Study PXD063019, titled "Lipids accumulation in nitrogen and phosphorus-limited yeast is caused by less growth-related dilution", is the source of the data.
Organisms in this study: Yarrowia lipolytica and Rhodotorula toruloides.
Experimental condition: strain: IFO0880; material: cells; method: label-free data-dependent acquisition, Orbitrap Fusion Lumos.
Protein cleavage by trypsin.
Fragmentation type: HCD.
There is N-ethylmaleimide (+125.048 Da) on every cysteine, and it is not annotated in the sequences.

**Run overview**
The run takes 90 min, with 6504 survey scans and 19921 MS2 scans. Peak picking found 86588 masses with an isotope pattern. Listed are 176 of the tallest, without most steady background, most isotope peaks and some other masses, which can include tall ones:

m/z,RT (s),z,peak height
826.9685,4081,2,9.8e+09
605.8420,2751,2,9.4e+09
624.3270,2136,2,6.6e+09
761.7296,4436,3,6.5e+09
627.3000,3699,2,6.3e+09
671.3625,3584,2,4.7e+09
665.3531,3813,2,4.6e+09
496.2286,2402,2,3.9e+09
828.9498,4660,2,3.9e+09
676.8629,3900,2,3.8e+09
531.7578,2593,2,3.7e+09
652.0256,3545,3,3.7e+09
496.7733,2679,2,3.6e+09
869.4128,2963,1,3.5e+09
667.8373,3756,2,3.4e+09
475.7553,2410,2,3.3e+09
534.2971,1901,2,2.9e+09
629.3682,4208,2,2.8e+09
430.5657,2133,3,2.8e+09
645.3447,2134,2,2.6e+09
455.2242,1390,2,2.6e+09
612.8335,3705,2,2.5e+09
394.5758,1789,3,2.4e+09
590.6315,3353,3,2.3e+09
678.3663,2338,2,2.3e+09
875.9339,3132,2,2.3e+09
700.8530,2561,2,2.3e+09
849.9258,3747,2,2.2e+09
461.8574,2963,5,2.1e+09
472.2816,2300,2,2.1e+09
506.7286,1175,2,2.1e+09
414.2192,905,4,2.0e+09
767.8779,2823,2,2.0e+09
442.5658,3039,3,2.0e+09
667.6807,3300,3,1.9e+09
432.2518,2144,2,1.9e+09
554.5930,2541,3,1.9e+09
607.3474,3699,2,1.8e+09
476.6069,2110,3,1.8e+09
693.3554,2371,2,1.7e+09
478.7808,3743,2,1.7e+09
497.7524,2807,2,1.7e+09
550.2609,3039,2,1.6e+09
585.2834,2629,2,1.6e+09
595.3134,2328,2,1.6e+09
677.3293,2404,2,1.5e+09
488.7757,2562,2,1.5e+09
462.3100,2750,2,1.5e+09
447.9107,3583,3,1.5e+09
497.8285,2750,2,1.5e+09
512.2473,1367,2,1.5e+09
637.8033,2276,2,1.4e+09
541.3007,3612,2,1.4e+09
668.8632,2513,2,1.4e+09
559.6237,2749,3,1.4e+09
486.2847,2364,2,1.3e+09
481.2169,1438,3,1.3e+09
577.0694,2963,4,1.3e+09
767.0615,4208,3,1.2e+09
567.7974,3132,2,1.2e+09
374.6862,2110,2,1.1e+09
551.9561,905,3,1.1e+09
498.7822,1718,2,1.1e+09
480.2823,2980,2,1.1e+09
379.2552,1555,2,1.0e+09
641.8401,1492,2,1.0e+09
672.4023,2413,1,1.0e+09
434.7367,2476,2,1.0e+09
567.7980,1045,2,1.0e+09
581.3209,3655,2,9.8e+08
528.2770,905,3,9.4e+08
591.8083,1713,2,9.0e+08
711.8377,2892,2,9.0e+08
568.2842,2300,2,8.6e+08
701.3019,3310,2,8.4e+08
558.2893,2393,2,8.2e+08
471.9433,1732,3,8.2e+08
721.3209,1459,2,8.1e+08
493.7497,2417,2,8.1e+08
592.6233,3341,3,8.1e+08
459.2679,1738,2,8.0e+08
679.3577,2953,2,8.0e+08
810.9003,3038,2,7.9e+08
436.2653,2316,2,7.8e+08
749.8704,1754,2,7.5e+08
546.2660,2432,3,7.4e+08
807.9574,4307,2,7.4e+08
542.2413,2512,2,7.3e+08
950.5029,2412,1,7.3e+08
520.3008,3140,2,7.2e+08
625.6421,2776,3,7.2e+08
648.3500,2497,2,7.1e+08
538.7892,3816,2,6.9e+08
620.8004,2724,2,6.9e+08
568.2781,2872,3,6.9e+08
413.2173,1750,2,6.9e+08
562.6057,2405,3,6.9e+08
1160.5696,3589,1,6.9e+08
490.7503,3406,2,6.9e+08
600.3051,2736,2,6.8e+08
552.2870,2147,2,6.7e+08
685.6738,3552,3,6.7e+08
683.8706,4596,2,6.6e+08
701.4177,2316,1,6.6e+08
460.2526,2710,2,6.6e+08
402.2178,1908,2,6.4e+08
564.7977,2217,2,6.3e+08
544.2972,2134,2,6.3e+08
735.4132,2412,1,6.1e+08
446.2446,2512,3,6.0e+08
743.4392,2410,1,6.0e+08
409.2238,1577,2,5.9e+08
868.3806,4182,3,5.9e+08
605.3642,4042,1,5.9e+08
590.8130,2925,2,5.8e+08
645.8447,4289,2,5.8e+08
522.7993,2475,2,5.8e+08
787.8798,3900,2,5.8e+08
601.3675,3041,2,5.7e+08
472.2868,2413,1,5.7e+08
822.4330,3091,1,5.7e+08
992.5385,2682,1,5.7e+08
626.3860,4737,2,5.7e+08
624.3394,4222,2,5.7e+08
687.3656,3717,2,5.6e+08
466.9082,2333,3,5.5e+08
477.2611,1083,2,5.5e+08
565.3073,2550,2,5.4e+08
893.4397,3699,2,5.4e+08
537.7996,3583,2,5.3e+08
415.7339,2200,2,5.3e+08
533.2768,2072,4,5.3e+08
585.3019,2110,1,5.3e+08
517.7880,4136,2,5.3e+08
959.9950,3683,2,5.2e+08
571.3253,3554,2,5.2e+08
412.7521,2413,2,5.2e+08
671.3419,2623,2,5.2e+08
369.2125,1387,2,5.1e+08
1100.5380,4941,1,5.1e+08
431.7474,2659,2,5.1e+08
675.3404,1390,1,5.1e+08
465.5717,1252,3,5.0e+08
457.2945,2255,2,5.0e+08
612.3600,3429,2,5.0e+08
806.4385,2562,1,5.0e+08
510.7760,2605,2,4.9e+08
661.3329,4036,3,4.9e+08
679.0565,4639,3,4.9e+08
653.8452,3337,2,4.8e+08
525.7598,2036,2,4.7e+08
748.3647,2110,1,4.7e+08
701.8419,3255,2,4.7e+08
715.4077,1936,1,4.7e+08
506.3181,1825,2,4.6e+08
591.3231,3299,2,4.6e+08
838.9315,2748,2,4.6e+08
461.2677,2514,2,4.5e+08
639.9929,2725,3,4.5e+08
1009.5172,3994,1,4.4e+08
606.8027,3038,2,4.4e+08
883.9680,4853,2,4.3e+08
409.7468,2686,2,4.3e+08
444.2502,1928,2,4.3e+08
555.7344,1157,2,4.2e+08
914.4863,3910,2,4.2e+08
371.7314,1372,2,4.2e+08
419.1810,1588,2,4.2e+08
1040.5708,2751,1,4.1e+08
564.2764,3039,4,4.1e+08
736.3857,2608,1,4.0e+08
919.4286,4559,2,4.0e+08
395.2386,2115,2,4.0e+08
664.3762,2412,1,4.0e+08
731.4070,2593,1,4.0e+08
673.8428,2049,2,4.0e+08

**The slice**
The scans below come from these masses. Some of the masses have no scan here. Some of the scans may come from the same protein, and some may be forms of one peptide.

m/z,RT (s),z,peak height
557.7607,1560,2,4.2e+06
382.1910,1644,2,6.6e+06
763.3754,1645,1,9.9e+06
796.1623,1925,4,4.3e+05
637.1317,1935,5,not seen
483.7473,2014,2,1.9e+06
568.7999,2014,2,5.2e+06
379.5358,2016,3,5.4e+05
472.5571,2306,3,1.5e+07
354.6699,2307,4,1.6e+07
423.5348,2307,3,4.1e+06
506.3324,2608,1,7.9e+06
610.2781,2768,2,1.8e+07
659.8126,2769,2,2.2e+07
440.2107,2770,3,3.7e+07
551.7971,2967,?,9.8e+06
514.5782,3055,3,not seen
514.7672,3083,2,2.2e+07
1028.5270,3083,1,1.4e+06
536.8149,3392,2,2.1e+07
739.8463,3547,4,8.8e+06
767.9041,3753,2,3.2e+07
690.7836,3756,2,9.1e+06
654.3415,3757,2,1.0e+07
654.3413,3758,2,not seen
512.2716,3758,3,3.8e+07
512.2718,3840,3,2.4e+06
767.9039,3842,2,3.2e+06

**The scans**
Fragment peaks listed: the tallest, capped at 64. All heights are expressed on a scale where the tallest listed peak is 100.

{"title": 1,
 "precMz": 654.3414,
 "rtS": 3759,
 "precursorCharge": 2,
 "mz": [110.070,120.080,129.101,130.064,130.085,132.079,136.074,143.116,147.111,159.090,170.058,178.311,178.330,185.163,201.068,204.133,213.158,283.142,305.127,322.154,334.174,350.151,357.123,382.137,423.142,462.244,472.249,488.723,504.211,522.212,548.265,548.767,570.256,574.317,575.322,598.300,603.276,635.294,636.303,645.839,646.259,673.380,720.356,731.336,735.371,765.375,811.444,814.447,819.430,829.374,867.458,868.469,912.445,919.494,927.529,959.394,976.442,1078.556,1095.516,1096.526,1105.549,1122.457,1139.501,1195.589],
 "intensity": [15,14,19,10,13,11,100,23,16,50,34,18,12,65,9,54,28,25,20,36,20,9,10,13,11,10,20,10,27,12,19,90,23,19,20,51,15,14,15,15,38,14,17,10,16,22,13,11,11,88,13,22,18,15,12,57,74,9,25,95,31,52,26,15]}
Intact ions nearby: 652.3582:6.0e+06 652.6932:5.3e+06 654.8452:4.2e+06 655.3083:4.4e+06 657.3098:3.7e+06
Peptide: IVCGHVLAADGK
Match confidence: 99%
Source protein: Isoleucine--tRNA ligase, cytoplasmic (AAT19DRAFT_13446, A0A2T0AEL0)
Matched peaks:
185.163,a2
204.133,y2
213.158,b2
1095.516,y10
574.317,y6
548.265,y10^2+
129.101,y1-H2O
147.111,y1
110.070,imm. H
635.294,b5
673.380,y7
867.458,y9
130.085,y1-NH3

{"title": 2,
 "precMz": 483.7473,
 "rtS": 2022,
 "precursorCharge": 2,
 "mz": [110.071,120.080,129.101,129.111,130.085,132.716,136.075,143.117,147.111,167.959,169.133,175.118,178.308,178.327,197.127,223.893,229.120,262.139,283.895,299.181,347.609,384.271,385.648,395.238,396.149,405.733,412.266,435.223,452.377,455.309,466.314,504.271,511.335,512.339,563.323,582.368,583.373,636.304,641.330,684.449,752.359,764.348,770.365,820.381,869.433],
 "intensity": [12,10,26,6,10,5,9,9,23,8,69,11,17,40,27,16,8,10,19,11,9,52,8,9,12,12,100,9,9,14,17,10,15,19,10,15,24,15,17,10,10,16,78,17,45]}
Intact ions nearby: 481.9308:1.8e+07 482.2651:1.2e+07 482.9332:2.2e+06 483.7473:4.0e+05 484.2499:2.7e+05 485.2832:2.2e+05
Peptide: PVEHEIDK
Match confidence: 99%
Source protein: Isoleucine--tRNA ligase, cytoplasmic (AAT19DRAFT_13446, A0A2T0AEL0)
Matched peaks:
770.365,y6
169.133,a2
869.433,y7
197.127,b2
129.101,y1-H2O
147.111,y1
641.330,y5
820.381,b7
110.071,imm. H
396.149,internal EHE
262.139,y2
752.359,y6-H2O
504.271,y4
130.085,y1-NH3
435.223,y7^2+

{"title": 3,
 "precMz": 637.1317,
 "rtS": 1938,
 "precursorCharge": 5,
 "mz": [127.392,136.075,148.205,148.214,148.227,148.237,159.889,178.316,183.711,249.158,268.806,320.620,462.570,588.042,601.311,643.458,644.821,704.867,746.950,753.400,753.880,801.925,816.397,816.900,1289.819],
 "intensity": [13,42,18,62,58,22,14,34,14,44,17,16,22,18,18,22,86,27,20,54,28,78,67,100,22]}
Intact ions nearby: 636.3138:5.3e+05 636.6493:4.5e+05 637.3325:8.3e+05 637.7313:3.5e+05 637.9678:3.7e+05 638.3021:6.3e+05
Peptide: HTAQLVQQHSASPPPPPPPSQQGQGAGLGRR
Match confidence: 60%
Other possibilities: something unlisted (prob. 40%)
Source protein: Transmembrane adaptor Erv26-domain containing protein (AAT19DRAFT_8511, A0A2T0AHF7), if the peptide is right
Matched peaks:
644.821,b12^2+
801.925,y16^2+
753.400,y15^2+
704.867,y14^2+
462.570,b13^3+
601.311,b11^2+

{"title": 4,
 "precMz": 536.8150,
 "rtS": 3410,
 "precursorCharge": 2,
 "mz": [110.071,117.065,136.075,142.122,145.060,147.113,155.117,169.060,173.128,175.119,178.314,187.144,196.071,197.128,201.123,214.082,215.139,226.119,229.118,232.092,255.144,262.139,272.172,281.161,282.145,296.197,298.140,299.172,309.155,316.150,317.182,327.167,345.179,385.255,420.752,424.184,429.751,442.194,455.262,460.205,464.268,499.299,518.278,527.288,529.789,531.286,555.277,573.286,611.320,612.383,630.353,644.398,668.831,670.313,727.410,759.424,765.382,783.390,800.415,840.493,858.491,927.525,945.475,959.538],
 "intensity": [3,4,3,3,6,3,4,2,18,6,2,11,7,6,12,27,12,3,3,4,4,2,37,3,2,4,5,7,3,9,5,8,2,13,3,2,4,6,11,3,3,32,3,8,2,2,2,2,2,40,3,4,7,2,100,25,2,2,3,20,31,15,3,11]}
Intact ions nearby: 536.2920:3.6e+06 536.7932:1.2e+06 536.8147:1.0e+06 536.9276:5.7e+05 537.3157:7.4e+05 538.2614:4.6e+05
Peptide: ITVDGVELVK
Match confidence: 98%
Source protein: Isoleucine--tRNA ligase, cytoplasmic (AAT19DRAFT_13446, A0A2T0AEL0)
Matched peaks:
858.491,y8
759.424,y7
215.139,b2
187.144,a2
959.538,y9
316.150,internal TVD
197.128,b2-H2O
298.140,internal TVD-H2O
429.751,y8^2+
644.398,y6
296.197,b3-H2O
147.113,y1

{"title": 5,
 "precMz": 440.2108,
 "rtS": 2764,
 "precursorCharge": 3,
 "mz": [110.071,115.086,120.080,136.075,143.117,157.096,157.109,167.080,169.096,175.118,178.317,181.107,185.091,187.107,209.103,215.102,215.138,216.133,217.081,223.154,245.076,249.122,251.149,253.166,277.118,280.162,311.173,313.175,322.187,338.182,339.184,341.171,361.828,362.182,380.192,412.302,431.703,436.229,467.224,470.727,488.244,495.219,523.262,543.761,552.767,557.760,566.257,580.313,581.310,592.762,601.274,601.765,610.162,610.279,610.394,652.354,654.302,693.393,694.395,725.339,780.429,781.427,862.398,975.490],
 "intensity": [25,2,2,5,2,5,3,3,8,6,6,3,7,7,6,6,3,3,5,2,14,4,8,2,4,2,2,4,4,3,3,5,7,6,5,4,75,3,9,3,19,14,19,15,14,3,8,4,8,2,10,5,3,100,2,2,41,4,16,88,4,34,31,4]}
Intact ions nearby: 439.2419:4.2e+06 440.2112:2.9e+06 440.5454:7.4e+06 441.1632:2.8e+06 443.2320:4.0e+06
Peptide: VDELHAMSNFR
Match confidence: 99%
Source protein: RHTO0S04e07294g1_1 (RHTO0S_04e07294g, A0A061AR47)
Matched peaks:
610.279,y10^2+
725.339,y6
431.703,y7^2+
654.302,y5
862.398,y7
110.071,imm. H
488.244,y8^2+
523.262,y4
543.761,y9-H2O^2+
552.767,y9^2+
495.219,internal DELH
245.076,internal DE
601.274,y10-H2O^2+
251.149,internal LH
187.107,a2
209.103,internal HA
175.118,y1
215.102,b2
362.182,internal ELH-H2O
601.765,y10-NH3^2+
217.081,internal DE-CO
380.192,internal ELH
322.187,y2
975.490,y8
436.229,y3
181.107,internal HA-CO
157.109,y1-H2O
223.154,internal LH-CO
120.080,imm. F

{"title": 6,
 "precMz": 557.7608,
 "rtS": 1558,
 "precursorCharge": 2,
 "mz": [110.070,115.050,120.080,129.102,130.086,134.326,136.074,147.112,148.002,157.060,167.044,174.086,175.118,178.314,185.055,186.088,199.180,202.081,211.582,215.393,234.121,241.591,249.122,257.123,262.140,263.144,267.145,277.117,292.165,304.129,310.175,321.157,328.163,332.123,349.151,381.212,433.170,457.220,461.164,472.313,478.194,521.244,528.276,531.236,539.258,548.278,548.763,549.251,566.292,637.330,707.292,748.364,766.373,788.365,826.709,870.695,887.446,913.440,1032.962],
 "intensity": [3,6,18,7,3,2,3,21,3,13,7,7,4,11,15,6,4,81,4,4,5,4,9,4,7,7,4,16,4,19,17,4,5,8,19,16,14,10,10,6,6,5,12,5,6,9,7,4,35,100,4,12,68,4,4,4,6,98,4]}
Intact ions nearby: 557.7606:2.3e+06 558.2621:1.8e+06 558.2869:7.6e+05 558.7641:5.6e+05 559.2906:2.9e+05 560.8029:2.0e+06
Peptide: SNFEAGQAYK
Match confidence: 99%
Source protein: Isoleucine--tRNA ligase, cytoplasmic (AAT19DRAFT_13446, A0A2T0AEL0)
Matched peaks:
637.330,y6
913.440,y8
202.081,b2
766.373,y7
566.292,y5
147.112,y1
349.151,b3
120.080,imm. F
310.175,y2
277.117,internal FE
381.212,y3
185.055,b2-NH3
748.364,y7-H2O
457.220,y8^2+
461.164,b4-NH3
249.122,internal FE-CO
332.123,b3-NH3
548.763,precursor-H2O^2+
129.102,y1-H2O
174.086,a2
478.194,b4
186.088,internal GQ
328.163,internal AGQA
257.123,internal AGQ
292.165,y2-H2O
549.251,precursor-NH3^2+
321.157,a3
130.086,y1-NH3
136.074,imm. Y

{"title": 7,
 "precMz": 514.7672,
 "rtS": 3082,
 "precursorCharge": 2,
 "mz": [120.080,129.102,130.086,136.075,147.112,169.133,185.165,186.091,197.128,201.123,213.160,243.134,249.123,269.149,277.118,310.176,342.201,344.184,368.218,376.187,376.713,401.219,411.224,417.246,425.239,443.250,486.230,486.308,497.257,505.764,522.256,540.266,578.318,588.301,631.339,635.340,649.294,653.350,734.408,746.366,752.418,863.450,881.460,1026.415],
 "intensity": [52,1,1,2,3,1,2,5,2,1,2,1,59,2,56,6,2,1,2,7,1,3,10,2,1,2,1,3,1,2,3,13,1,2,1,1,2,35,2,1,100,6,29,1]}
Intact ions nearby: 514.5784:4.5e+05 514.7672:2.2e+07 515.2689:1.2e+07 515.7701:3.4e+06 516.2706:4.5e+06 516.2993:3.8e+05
Peptide: FEVLETYK
Match confidence: 99%
Source protein: Isoleucine--tRNA ligase, cytoplasmic (AAT19DRAFT_13446, A0A2T0AEL0)
Matched peaks:
752.418,y6
249.123,a2
277.118,b2
120.080,imm. F
653.350,y5
881.460,y7
540.266,y4
411.224,y3
376.187,b3
863.450,y7-H2O
310.176,y2
147.112,y1
522.256,y4-H2O
734.408,y6-H2O
505.764,precursor-H2O^2+
213.160,internal VL
185.165,internal VL-CO
443.250,internal VLET
136.075,imm. Y
342.201,internal EVL
243.134,internal LE
129.102,y1-H2O
344.184,internal LET
376.713,y6^2+
130.086,y1-NH3
635.340,y5-H2O

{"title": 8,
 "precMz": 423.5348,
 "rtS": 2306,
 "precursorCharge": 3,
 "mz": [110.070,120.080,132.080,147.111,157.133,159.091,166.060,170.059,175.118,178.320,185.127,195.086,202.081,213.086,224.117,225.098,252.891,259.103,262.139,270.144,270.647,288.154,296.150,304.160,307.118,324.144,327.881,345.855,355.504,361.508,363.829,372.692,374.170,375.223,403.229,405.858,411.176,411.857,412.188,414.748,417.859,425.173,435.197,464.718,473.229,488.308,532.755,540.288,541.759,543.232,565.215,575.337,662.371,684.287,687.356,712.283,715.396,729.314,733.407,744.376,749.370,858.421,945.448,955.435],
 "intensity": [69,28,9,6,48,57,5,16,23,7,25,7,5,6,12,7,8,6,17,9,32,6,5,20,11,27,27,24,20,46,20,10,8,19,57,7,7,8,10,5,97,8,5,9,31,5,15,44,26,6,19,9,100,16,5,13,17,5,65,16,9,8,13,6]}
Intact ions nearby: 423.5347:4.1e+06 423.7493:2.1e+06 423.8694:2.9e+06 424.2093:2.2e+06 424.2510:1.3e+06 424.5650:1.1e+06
Peptide: WHSNGFHVER
Match confidence: 99%
Source protein: Isoleucine--tRNA ligase, cytoplasmic (AAT19DRAFT_13446, A0A2T0AEL0)
Matched peaks:
417.859,precursor-NH3^3+
110.070,imm. H
159.091,imm. W
403.229,y3
361.508,y9^3+
540.288,y4
270.647,y4^2+
473.229,y8^2+
120.080,imm. F
324.144,b2
541.759,y9^2+
175.118,y1
304.160,y2
565.215,b5-NH3
744.376,y6
532.755,y9-H2O^2+
712.283,b6-NH3
945.448,y8
372.692,y6^2+
464.718,y8-NH3^2+
858.421,y7
425.173,b7-NH3^2+
225.098,internal HS
411.176,b3
259.103,internal SNG
687.356,y5
202.081,internal SN
729.314,b6
296.150,a2

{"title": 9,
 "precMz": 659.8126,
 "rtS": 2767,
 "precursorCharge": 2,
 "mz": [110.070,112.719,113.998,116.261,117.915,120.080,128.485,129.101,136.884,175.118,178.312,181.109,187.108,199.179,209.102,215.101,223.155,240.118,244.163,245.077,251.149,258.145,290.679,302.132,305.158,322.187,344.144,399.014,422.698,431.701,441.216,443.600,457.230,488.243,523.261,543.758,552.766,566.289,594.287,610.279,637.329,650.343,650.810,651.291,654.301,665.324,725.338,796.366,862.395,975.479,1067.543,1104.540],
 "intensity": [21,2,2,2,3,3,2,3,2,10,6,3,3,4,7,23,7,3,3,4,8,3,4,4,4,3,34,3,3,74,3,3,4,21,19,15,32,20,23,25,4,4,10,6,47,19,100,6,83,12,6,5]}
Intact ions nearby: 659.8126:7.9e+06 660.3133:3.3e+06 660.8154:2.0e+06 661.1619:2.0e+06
The same neutral mass as scan 5, in a different charge state and at about the same time. Recurring here: scan 5's y5, y6, y7, y7^2+, y8, y8^2+, y9^2+ and y10^2+.
Peptide: VDELHAMSNFR
Match confidence: 99%
Source protein: RHTO0S04e07294g1_1 (RHTO0S_04e07294g, A0A061AR47)
Matched peaks:
725.338,y6
862.395,y7
431.701,y7^2+
654.301,y5
344.144,b3
552.766,y9^2+
610.279,y10^2+
594.287,b5
215.101,b2
110.070,imm. H
488.243,y8^2+
566.289,a5
523.261,y4
665.324,b6
543.758,y9-H2O^2+
975.479,y8
650.810,precursor-H2O^2+
175.118,y1
251.149,internal LH
209.102,internal HA
223.155,internal LH-CO
796.366,b7
457.230,b4
305.158,y2-NH3
637.329,a6
245.077,internal DE
187.108,a2
322.187,y2
181.109,internal HA-CO
422.698,y7-H2O^2+
120.080,imm. F

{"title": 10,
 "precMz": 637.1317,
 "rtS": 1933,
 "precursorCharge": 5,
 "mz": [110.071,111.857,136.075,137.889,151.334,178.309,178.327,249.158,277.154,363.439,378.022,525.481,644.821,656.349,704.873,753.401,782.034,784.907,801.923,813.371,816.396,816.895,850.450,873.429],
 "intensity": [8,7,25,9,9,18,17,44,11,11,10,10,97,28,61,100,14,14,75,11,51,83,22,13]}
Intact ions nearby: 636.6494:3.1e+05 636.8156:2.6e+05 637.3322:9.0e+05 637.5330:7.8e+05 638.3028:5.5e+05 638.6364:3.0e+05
Peptide: HTAQLVQQHSASPPPPPPPSQQGQGAGLGRR
Match confidence: 60%
Other possibilities: something unlisted (prob. 40%)
Source protein: Transmembrane adaptor Erv26-domain containing protein (AAT19DRAFT_8511, A0A2T0AHF7), if the peptide is right
Matched peaks:
753.401,y15^2+
644.821,b12^2+
801.923,y16^2+
704.873,y14^2+
656.349,y13^2+
850.450,y17^2+
110.071,imm. H

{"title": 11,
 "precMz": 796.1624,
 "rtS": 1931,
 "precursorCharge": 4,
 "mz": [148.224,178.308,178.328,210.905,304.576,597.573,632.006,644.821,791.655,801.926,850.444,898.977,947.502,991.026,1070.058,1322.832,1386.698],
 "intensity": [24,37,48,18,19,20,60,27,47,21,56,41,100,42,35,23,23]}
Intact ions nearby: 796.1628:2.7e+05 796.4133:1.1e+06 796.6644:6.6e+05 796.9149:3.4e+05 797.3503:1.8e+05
Peptide: HTAQLVQQHSASPPPPPPPSQQGQGAGLGRR
Match confidence: 60%
Other possibilities: something unlisted (prob. 40%)
Source protein: Transmembrane adaptor Erv26-domain containing protein (AAT19DRAFT_8511, A0A2T0AHF7), if the peptide is right
Matched peaks:
947.502,y19^2+
632.006,y19^3+
850.444,y17^2+
791.655,precursor-H2O^4+
991.026,y20^2+
898.977,y18^2+
1070.058,y22^2+
644.821,b12^2+
801.926,y16^2+

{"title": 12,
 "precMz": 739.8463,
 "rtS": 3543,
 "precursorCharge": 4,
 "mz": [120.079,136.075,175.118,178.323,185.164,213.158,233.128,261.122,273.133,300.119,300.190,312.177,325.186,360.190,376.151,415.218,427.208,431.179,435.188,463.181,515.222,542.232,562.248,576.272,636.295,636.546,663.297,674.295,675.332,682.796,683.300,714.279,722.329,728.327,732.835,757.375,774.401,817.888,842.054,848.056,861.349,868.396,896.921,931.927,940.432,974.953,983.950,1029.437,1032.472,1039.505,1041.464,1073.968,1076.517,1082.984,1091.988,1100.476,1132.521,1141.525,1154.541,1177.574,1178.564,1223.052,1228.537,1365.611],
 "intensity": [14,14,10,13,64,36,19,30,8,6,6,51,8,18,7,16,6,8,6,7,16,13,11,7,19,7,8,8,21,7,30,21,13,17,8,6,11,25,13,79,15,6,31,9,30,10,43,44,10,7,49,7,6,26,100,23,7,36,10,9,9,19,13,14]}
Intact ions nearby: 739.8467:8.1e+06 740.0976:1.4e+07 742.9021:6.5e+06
Peptide: VLSDPYVTDSSGTGIVHQAPAFGDDDHR
Match confidence: 99%
Source protein: Isoleucine--tRNA ligase, cytoplasmic (AAT19DRAFT_13446, A0A2T0AEL0)
Matched peaks:
1091.988,y21^2+
848.056,y24^3+
185.164,a2
312.177,y2
1041.464,y20^2+
1029.437,y9
983.950,y19^2+
1141.525,y22^2+
213.158,b2
896.921,y17^2+
261.122,internal PY
683.300,y12^2+
940.432,y18^2+
1082.984,y21-H2O^2+
817.888,y15^2+
1100.476,y10
675.332,b6
714.279,y6
233.128,internal PY-CO
1223.052,y23^2+
360.190,internal PYV
728.327,y21^3+
415.218,b4
515.222,y9^2+
861.349,y7
120.079,imm. F
136.075,imm. Y
542.232,y4
1228.537,y11
774.401,b7
1032.472,y20-H2O^2+
974.953,y19-H2O^2+
175.118,y1
931.927,y18-NH3^2+
663.297,internal PYVTDS
431.179,y7^2+
674.295,y12-H2O^2+
732.835,y13^2+
463.181,internal SDPY
1132.521,y22-H2O^2+
376.151,internal DPY
1039.505,b21-H2O^2+
427.208,y3
300.190,b3
300.119,internal SDP

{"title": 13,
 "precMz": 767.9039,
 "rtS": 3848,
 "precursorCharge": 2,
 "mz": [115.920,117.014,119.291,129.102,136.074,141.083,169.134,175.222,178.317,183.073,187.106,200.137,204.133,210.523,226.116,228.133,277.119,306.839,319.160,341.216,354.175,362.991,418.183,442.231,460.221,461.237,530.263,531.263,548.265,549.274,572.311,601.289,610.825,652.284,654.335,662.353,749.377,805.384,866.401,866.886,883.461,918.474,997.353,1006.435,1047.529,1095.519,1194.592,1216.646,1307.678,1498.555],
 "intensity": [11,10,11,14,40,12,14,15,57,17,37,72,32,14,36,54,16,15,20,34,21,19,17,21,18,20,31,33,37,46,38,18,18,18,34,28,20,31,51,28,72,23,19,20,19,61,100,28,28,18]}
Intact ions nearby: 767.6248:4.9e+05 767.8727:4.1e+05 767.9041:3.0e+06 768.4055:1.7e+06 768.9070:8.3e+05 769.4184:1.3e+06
Relative to scan 1, this peptide measures about 227.12 Da heavier. The peaks in common include scan 1's y2, y10 and y10^2+.
Peptide: NLIVCGHVLAADGK
Match confidence: 90%
Source protein: Isoleucine--tRNA ligase, cytoplasmic (AAT19DRAFT_13446, A0A2T0AEL0)
Matched peaks:
1194.592,y11
200.137,a2
1095.519,y10
228.133,b2
187.106,y2-NH3
548.265,y10^2+
341.216,b3
654.335,y12^2+
204.133,y2
1307.678,y12
1216.646,b11
461.237,y5
319.160,y3
129.102,y1-H2O

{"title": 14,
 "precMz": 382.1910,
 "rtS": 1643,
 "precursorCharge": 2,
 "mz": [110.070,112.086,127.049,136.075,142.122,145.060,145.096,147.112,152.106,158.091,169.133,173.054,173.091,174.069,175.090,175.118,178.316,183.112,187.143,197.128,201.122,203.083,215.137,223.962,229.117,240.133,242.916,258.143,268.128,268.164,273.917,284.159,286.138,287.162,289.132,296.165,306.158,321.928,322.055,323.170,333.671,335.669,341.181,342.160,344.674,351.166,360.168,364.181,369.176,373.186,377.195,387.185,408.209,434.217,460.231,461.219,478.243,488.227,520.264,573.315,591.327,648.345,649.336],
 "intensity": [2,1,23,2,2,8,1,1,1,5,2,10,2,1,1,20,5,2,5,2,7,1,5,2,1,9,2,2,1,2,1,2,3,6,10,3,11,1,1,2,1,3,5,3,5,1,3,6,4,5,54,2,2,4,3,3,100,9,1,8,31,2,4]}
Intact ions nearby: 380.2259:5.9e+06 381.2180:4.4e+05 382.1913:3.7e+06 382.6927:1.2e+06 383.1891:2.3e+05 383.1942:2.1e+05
Peptide: GDLTAMR
Match confidence: 98%
Source protein: Isoleucine--tRNA ligase, cytoplasmic (AAT19DRAFT_13446, A0A2T0AEL0)
Matched peaks:
478.243,y4
377.195,y3
591.327,y5
175.118,y1
306.158,y2
173.054,b2
289.132,y2-NH3
573.315,y5-H2O
145.060,a2
201.122,internal DL-CO
287.162,y5-H2O^2+
373.186,precursor-H2O^2+
215.137,internal LT
344.674,y6-H2O^2+
187.143,internal LT-CO
158.091,y1-NH3
369.176,b4-H2O
286.138,b3
461.219,y4-NH3
296.165,y5^2+
460.231,y4-H2O
360.168,y3-NH3
387.185,b4
258.143,a3
197.128,internal LT-H2O
173.091,internal TA
112.086,imm. R-NH3
268.128,b3-H2O
175.090,internal AM-CO
203.083,internal AM
145.096,internal TA-CO
229.117,internal DL

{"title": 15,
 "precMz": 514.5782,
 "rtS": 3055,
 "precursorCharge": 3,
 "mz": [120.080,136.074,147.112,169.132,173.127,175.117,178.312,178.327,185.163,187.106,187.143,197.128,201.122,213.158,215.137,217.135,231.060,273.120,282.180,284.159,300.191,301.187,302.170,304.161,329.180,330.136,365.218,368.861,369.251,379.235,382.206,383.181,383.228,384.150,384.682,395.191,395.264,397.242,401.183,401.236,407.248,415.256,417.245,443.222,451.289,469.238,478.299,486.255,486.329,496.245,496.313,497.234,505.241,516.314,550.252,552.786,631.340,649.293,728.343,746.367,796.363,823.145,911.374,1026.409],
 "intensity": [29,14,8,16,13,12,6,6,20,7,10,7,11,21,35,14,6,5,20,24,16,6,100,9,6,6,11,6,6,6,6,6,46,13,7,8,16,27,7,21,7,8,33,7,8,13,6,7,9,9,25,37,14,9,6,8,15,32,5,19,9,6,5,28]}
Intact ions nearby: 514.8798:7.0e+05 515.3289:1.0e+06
Peptide: AREEYFDDVIER
Match confidence: 99%
Source protein: Isoleucine--tRNA ligase, cytoplasmic (AAT19DRAFT_13446, A0A2T0AEL0)
Matched peaks:
417.245,y3
649.293,b5
120.080,imm. F
1026.409,b8
746.367,y6
631.340,y5
136.074,imm. Y
175.117,y1
516.314,y4
796.363,b6
304.161,y2

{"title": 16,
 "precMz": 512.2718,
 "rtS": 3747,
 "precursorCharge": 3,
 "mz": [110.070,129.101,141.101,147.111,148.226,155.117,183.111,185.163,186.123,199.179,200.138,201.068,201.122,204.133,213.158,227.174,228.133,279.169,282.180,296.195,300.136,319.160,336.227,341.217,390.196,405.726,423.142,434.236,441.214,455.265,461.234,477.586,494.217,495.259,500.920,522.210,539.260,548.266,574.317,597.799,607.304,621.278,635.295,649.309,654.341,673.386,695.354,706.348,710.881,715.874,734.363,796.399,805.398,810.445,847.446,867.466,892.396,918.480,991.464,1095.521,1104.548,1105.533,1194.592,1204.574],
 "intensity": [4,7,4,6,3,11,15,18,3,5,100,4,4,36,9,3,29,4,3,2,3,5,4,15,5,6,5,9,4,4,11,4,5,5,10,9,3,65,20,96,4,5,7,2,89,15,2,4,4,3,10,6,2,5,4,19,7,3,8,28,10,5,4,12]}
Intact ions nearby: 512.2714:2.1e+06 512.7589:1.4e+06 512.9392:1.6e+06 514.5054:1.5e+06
The same neutral mass as scan 13, in a different charge state, but 2 min earlier. The peaks in common include that scan's b3, y2, y3, y5, y10, y10^2+, y11 and y12^2+.
Peptide: NLIVCGHVLAADGK
Match confidence: 99%
Source protein: Isoleucine--tRNA ligase, cytoplasmic (AAT19DRAFT_13446, A0A2T0AEL0)
Matched peaks:
200.138,a2
597.799,y11^2+
654.341,y12^2+
548.266,y10^2+
204.133,y2
228.133,b2
1095.521,y10
574.317,y6
867.466,y9
185.163,internal IV-CO
341.217,b3
673.386,y7
461.234,y5
522.210,internal VCGH
434.236,y9^2+
213.158,internal IV
129.101,y1-H2O
405.726,y8^2+
147.111,y1
319.160,y3
390.196,y4
199.179,internal LI-CO
810.445,y8
423.142,internal CGH
110.070,imm. H
1194.592,y11
710.881,y13^2+
441.214,internal IVC
186.123,y2-H2O
539.260,y10-H2O^2+
227.174,internal LI

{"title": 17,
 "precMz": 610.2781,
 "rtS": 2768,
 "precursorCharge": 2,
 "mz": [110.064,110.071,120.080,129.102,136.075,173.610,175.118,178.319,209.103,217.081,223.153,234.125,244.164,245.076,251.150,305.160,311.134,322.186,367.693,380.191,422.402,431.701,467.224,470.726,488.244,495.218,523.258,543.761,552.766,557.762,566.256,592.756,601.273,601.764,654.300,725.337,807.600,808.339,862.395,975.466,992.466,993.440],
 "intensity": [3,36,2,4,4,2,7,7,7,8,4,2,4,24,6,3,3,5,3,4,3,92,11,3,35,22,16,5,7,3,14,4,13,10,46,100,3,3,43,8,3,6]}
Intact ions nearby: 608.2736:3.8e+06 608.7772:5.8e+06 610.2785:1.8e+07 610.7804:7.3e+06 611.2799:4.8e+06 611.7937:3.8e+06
Compared with scan 5, the neutral mass is about 99.07 Da lighter. The two peak together, so the shorter may have broken off the longer in the ion source. Shared peaks include scan 5's y2, y4, y5, y6, y7, y7^2+, y8^2+ and y9^2+.
Peptide: DELHAMSNFR
Match confidence: 99%
Source protein: RHTO0S04e07294g1_1 (RHTO0S_04e07294g, A0A061AR47)
Matched peaks:
725.337,y6
431.701,y7^2+
654.300,y5
862.395,y7
110.071,imm. H
488.244,y8^2+
245.076,b2
495.218,b4
523.258,y4
566.256,b5
601.273,precursor-H2O^2+
467.224,a4
601.764,precursor-NH3^2+
217.081,a2
175.118,y1
552.766,y9^2+
209.103,internal HA
251.150,internal LH
322.186,y2
543.761,y9-H2O^2+
223.153,internal LH-CO
380.191,internal ELH
305.160,y2-NH3
120.080,imm. F

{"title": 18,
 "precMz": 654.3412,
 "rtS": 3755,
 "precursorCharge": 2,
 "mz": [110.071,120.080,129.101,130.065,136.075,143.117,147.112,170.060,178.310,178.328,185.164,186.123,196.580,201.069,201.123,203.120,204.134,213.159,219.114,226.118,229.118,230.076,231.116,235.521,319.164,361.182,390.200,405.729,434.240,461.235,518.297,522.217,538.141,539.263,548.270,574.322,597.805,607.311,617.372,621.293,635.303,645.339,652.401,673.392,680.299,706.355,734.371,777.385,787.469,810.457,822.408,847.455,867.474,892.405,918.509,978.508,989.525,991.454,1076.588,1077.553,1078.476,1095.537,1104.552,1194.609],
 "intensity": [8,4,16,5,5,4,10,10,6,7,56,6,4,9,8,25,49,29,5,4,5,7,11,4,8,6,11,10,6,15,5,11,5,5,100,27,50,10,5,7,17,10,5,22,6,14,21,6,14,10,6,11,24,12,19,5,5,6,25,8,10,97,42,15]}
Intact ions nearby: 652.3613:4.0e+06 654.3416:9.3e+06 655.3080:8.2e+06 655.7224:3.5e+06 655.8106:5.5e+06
The same precursor as scan 1 and at about the same time. The peaks in common include scan 1's b5, y1, y2, y6, y7, y9, y10 and y10^2+.
Peptide: IVCGHVLAADGK
Match confidence: 99%
Source protein: Isoleucine--tRNA ligase, cytoplasmic (AAT19DRAFT_13446, A0A2T0AEL0)
Matched peaks:
548.270,y10^2+
1095.537,y10
185.164,a2
597.805,y11^2+
204.134,y2
1104.552,b10
213.159,b2
574.322,y6
867.474,y9
673.392,y7
734.371,b6
918.509,b8
635.303,b5
461.235,y5
1194.609,y11
522.217,internal VCGH
847.455,b7
390.200,y4
810.457,y8
405.729,y8^2+
147.112,y1
645.339,precursor-H2O^2+
319.164,y3
110.071,imm. H
434.240,y9^2+
989.525,b9
539.263,y10-H2O^2+

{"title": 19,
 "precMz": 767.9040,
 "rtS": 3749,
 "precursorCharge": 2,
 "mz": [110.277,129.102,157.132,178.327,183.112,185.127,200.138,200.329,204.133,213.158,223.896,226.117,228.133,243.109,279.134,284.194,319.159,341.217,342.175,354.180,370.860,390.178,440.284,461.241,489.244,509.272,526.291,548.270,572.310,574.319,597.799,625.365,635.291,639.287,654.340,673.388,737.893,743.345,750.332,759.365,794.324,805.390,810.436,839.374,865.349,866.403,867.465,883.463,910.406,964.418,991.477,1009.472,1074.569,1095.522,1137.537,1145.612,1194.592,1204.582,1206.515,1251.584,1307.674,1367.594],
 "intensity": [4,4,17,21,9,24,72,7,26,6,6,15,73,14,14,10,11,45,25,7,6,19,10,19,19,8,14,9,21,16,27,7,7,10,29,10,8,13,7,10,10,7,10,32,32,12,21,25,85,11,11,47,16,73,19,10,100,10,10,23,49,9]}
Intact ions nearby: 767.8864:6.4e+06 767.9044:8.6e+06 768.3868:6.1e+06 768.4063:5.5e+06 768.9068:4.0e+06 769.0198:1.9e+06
The same neutral mass as scan 16, in a different charge state and at about the same time. Recurring here: that scan's y7, y8, y9, y10, y10^2+, y11, y11^2+ and y12^2+.
Peptide: NLIVCGHVLAADGK
Match confidence: 99%
Source protein: Isoleucine--tRNA ligase, cytoplasmic (AAT19DRAFT_13446, A0A2T0AEL0)
Matched peaks:
1194.592,y11
228.133,b2
1095.522,y10
200.138,a2
1307.674,y12
341.217,b3
654.340,y12^2+
597.799,y11^2+
204.133,y2
185.127,internal LA
867.465,y9
461.241,y5
157.132,internal LA-CO
1074.569,b9
574.319,y6
319.159,y3
440.284,b4
810.436,y8
284.194,internal VLA
673.388,y7
1145.612,b10
548.270,y10^2+
213.158,internal IV
129.102,y1-H2O

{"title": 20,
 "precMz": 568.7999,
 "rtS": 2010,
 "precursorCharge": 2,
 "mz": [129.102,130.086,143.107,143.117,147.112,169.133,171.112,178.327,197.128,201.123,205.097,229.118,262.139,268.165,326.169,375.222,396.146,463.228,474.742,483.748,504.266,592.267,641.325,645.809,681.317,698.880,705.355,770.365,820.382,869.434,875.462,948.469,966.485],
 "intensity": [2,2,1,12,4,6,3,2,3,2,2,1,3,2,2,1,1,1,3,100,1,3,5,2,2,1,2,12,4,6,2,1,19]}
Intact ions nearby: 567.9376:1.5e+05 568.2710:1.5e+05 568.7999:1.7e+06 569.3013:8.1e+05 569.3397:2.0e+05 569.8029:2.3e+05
Against scan 2, this peptide measures about 170.11 Da heavier. The two peak together, so the shorter may have broken off the longer in the ion source. Recurring here: scan 2's y1, y2, y4, y5, y6 and y7.
Peptide: GLPVEHEIDK
Match confidence: 99%
Source protein: Isoleucine--tRNA ligase, cytoplasmic (AAT19DRAFT_13446, A0A2T0AEL0)
Matched peaks:
483.748,y8^2+
966.485,y8
143.117,a2
770.365,y6
869.434,y7
169.133,internal PV-CO
641.325,y5
147.112,y1
592.267,internal PVEHE
197.128,internal PV
262.139,y2
474.742,y8-H2O^2+
171.112,b2
129.102,y1-H2O
201.123,internal VE-CO
705.355,internal PVEHEI
326.169,internal PVE
268.165,b3
875.462,b8
130.086,y1-NH3
375.222,y3
504.266,y4
463.228,internal PVEH
948.469,y8-H2O
229.118,internal VE

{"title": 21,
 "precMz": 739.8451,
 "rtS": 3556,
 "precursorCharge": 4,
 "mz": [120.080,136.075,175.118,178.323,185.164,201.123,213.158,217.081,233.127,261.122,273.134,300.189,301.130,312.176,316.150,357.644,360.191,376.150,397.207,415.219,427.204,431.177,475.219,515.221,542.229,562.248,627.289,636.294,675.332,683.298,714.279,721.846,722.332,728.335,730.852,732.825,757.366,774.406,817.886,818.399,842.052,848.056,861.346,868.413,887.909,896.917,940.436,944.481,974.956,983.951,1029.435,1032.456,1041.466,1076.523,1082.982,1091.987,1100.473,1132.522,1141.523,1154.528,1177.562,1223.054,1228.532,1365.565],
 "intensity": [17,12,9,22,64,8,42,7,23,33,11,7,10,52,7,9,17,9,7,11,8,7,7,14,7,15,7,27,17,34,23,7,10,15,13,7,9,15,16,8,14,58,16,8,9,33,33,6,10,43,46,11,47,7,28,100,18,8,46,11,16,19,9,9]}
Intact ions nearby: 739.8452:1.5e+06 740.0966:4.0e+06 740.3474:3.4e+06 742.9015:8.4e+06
Same precursor as scan 12 and at about the same time. The peaks in common include that scan's y18^2+, y19^2+, y20^2+, y21^2+, y21^3+, y22^2+, y23^2+ and y24^3+.
Peptide: VLSDPYVTDSSGTGIVHQAPAFGDDDHR
Match confidence: 99%
Source protein: Isoleucine--tRNA ligase, cytoplasmic (AAT19DRAFT_13446, A0A2T0AEL0)
Matched peaks:
1091.987,y21^2+
185.164,a2
848.056,y24^3+
312.176,y2
1041.466,y20^2+
1029.435,y9
1141.523,y22^2+
983.951,y19^2+
213.158,b2
683.298,y12^2+
896.917,y17^2+
261.122,internal PY
940.436,y18^2+
1082.982,y21-H2O^2+
714.279,y6
233.127,internal PY-CO
1223.054,y23^2+
1100.473,y10
675.332,b6
120.080,imm. F
360.191,internal PYV
817.886,y15^2+
861.346,y7
728.335,y21^3+
774.406,b7
515.221,y9^2+
136.075,imm. Y
415.219,b4
1032.456,y20-H2O^2+
974.956,y19-H2O^2+
887.909,y17-H2O^2+
175.118,y1
357.644,y6^2+
376.150,internal DPY
1228.532,y11
201.123,internal LS
427.204,y3
1132.522,y22-H2O^2+
868.413,y16^2+
542.229,y4
431.177,y7^2+
627.289,y18^3+
316.150,internal LSD
732.825,y13^2+
300.189,b3
475.219,internal DPYV
397.207,b4-H2O
217.081,internal TD

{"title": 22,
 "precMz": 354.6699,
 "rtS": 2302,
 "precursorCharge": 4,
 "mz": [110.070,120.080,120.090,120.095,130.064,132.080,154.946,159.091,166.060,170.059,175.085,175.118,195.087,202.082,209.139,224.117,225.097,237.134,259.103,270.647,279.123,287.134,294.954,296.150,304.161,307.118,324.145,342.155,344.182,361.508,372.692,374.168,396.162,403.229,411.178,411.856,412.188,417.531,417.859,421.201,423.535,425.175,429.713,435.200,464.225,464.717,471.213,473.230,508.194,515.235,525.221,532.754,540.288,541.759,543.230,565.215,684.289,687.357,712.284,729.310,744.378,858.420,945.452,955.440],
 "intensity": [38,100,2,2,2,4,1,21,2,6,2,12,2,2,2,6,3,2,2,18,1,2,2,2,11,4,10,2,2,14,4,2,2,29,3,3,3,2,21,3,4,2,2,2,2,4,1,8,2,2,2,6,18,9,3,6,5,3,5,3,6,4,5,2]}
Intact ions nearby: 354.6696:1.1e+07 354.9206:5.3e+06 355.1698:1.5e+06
Compared with scan 8, the neutral mass is about 147.07 Da heavier. The two peak together, so the shorter may have broken off the longer in the ion source. Shared peaks include that scan's y5, y6, y6^2+, y7, y8, y8^2+, y9^2+ and y9^3+. Moved by the same mass: that scan's b2 to 471.213 (b3 here).
Peptide: FWHSNGFHVER
Match confidence: 99%
Source protein: Isoleucine--tRNA ligase, cytoplasmic (AAT19DRAFT_13446, A0A2T0AEL0)
Matched peaks:
120.080,imm. F
110.070,imm. H
403.229,y3
159.091,imm. W
270.647,y4^2+
540.288,y4
361.508,y9^3+
175.118,y1
304.161,y2
324.145,internal WH
541.759,y9^2+
473.230,y8^2+
744.378,y6
532.754,y9-H2O^2+
945.452,y8
712.284,b6-NH3
858.420,y7
372.692,y6^2+
464.717,y8-NH3^2+
423.535,y10^3+
225.097,internal HS
411.178,internal WHS
421.201,y7-NH3^2+
729.310,b6
687.357,y5
344.182,y5^2+
429.713,y7^2+
237.134,internal HV
202.082,internal SN
296.150,internal WH-CO
396.162,internal HSNG
464.225,y8-H2O^2+
342.155,internal GFH
525.221,internal WHSN
209.139,internal HV-CO
259.103,internal SNG
287.134,y2-NH3
471.213,b3

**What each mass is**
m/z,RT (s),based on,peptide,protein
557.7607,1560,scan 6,SNFEAGQAYK,"Isoleucine--tRNA ligase, cytoplasmic (A0A2T0AEL0)"
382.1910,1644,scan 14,GDLTAMR,"Isoleucine--tRNA ligase, cytoplasmic (A0A2T0AEL0)"
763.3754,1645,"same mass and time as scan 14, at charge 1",GDLTAMR,"Isoleucine--tRNA ligase, cytoplasmic (A0A2T0AEL0)"
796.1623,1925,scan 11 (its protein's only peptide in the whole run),HTAQLVQQHSASPPPPPPPSQQGQGAGLGRR (uncertain),"Transmembrane adaptor Erv26-domain containing protein (A0A2T0AHF7), if the peptide is right (rests on one peptide)"
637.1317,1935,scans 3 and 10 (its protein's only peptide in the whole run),HTAQLVQQHSASPPPPPPPSQQGQGAGLGRR (uncertain),"Transmembrane adaptor Erv26-domain containing protein (A0A2T0AHF7), if the peptide is right (rests on one peptide)"
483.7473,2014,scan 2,PVEHEIDK,"Isoleucine--tRNA ligase, cytoplasmic (A0A2T0AEL0)"
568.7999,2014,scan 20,GLPVEHEIDK,"Isoleucine--tRNA ligase, cytoplasmic (A0A2T0AEL0)"
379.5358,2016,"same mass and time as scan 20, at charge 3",GLPVEHEIDK,"Isoleucine--tRNA ligase, cytoplasmic (A0A2T0AEL0)"
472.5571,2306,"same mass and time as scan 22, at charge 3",FWHSNGFHVER,"Isoleucine--tRNA ligase, cytoplasmic (A0A2T0AEL0)"
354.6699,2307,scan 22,FWHSNGFHVER,"Isoleucine--tRNA ligase, cytoplasmic (A0A2T0AEL0)"
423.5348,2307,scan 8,WHSNGFHVER,"Isoleucine--tRNA ligase, cytoplasmic (A0A2T0AEL0)"
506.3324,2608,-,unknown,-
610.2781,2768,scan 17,DELHAMSNFR,RHTO0S04e07294g1_1 (A0A061AR47)
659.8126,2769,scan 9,VDELHAMSNFR,RHTO0S04e07294g1_1 (A0A061AR47)
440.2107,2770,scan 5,VDELHAMSNFR,RHTO0S04e07294g1_1 (A0A061AR47)
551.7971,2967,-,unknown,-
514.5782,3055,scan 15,AREEYFDDVIER,"Isoleucine--tRNA ligase, cytoplasmic (A0A2T0AEL0)"
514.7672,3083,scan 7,FEVLETYK,"Isoleucine--tRNA ligase, cytoplasmic (A0A2T0AEL0)"
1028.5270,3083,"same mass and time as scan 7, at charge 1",FEVLETYK,"Isoleucine--tRNA ligase, cytoplasmic (A0A2T0AEL0)"
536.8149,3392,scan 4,ITVDGVELVK,"Isoleucine--tRNA ligase, cytoplasmic (A0A2T0AEL0)"
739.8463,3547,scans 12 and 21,VLSDPYVTDSSGTGIVHQAPAFGDDDHR,"Isoleucine--tRNA ligase, cytoplasmic (A0A2T0AEL0)"
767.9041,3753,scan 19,NLIVCGHVLAADGK,"Isoleucine--tRNA ligase, cytoplasmic (A0A2T0AEL0)"
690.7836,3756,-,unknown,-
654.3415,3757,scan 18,IVCGHVLAADGK,"Isoleucine--tRNA ligase, cytoplasmic (A0A2T0AEL0)"
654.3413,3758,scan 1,IVCGHVLAADGK,"Isoleucine--tRNA ligase, cytoplasmic (A0A2T0AEL0)"
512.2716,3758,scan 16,NLIVCGHVLAADGK,"Isoleucine--tRNA ligase, cytoplasmic (A0A2T0AEL0)"
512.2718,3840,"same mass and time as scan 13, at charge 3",NLIVCGHVLAADGK,"Isoleucine--tRNA ligase, cytoplasmic (A0A2T0AEL0)"
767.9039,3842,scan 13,NLIVCGHVLAADGK,"Isoleucine--tRNA ligase, cytoplasmic (A0A2T0AEL0)"

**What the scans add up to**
- Scans 1, 2, 4, 6, 7, 8, 12, 13, 14, 15, 16, 18, 19, 20, 21 and 22: 12 peptides of Isoleucine--tRNA ligase, cytoplasmic (AAT19DRAFT_13446, A0A2T0AEL0). These scans cover residues 86-96, 104-113, 205-214, 294-301, 328-355, 625-638, 850-861 and 974-990 of its 1117 residues.
- Scans 5, 9 and 17: 2 peptides of RHTO0S04e07294g1_1 (RHTO0S_04e07294g, A0A061AR47). These scans cover residues 328-338 of its 496 residues.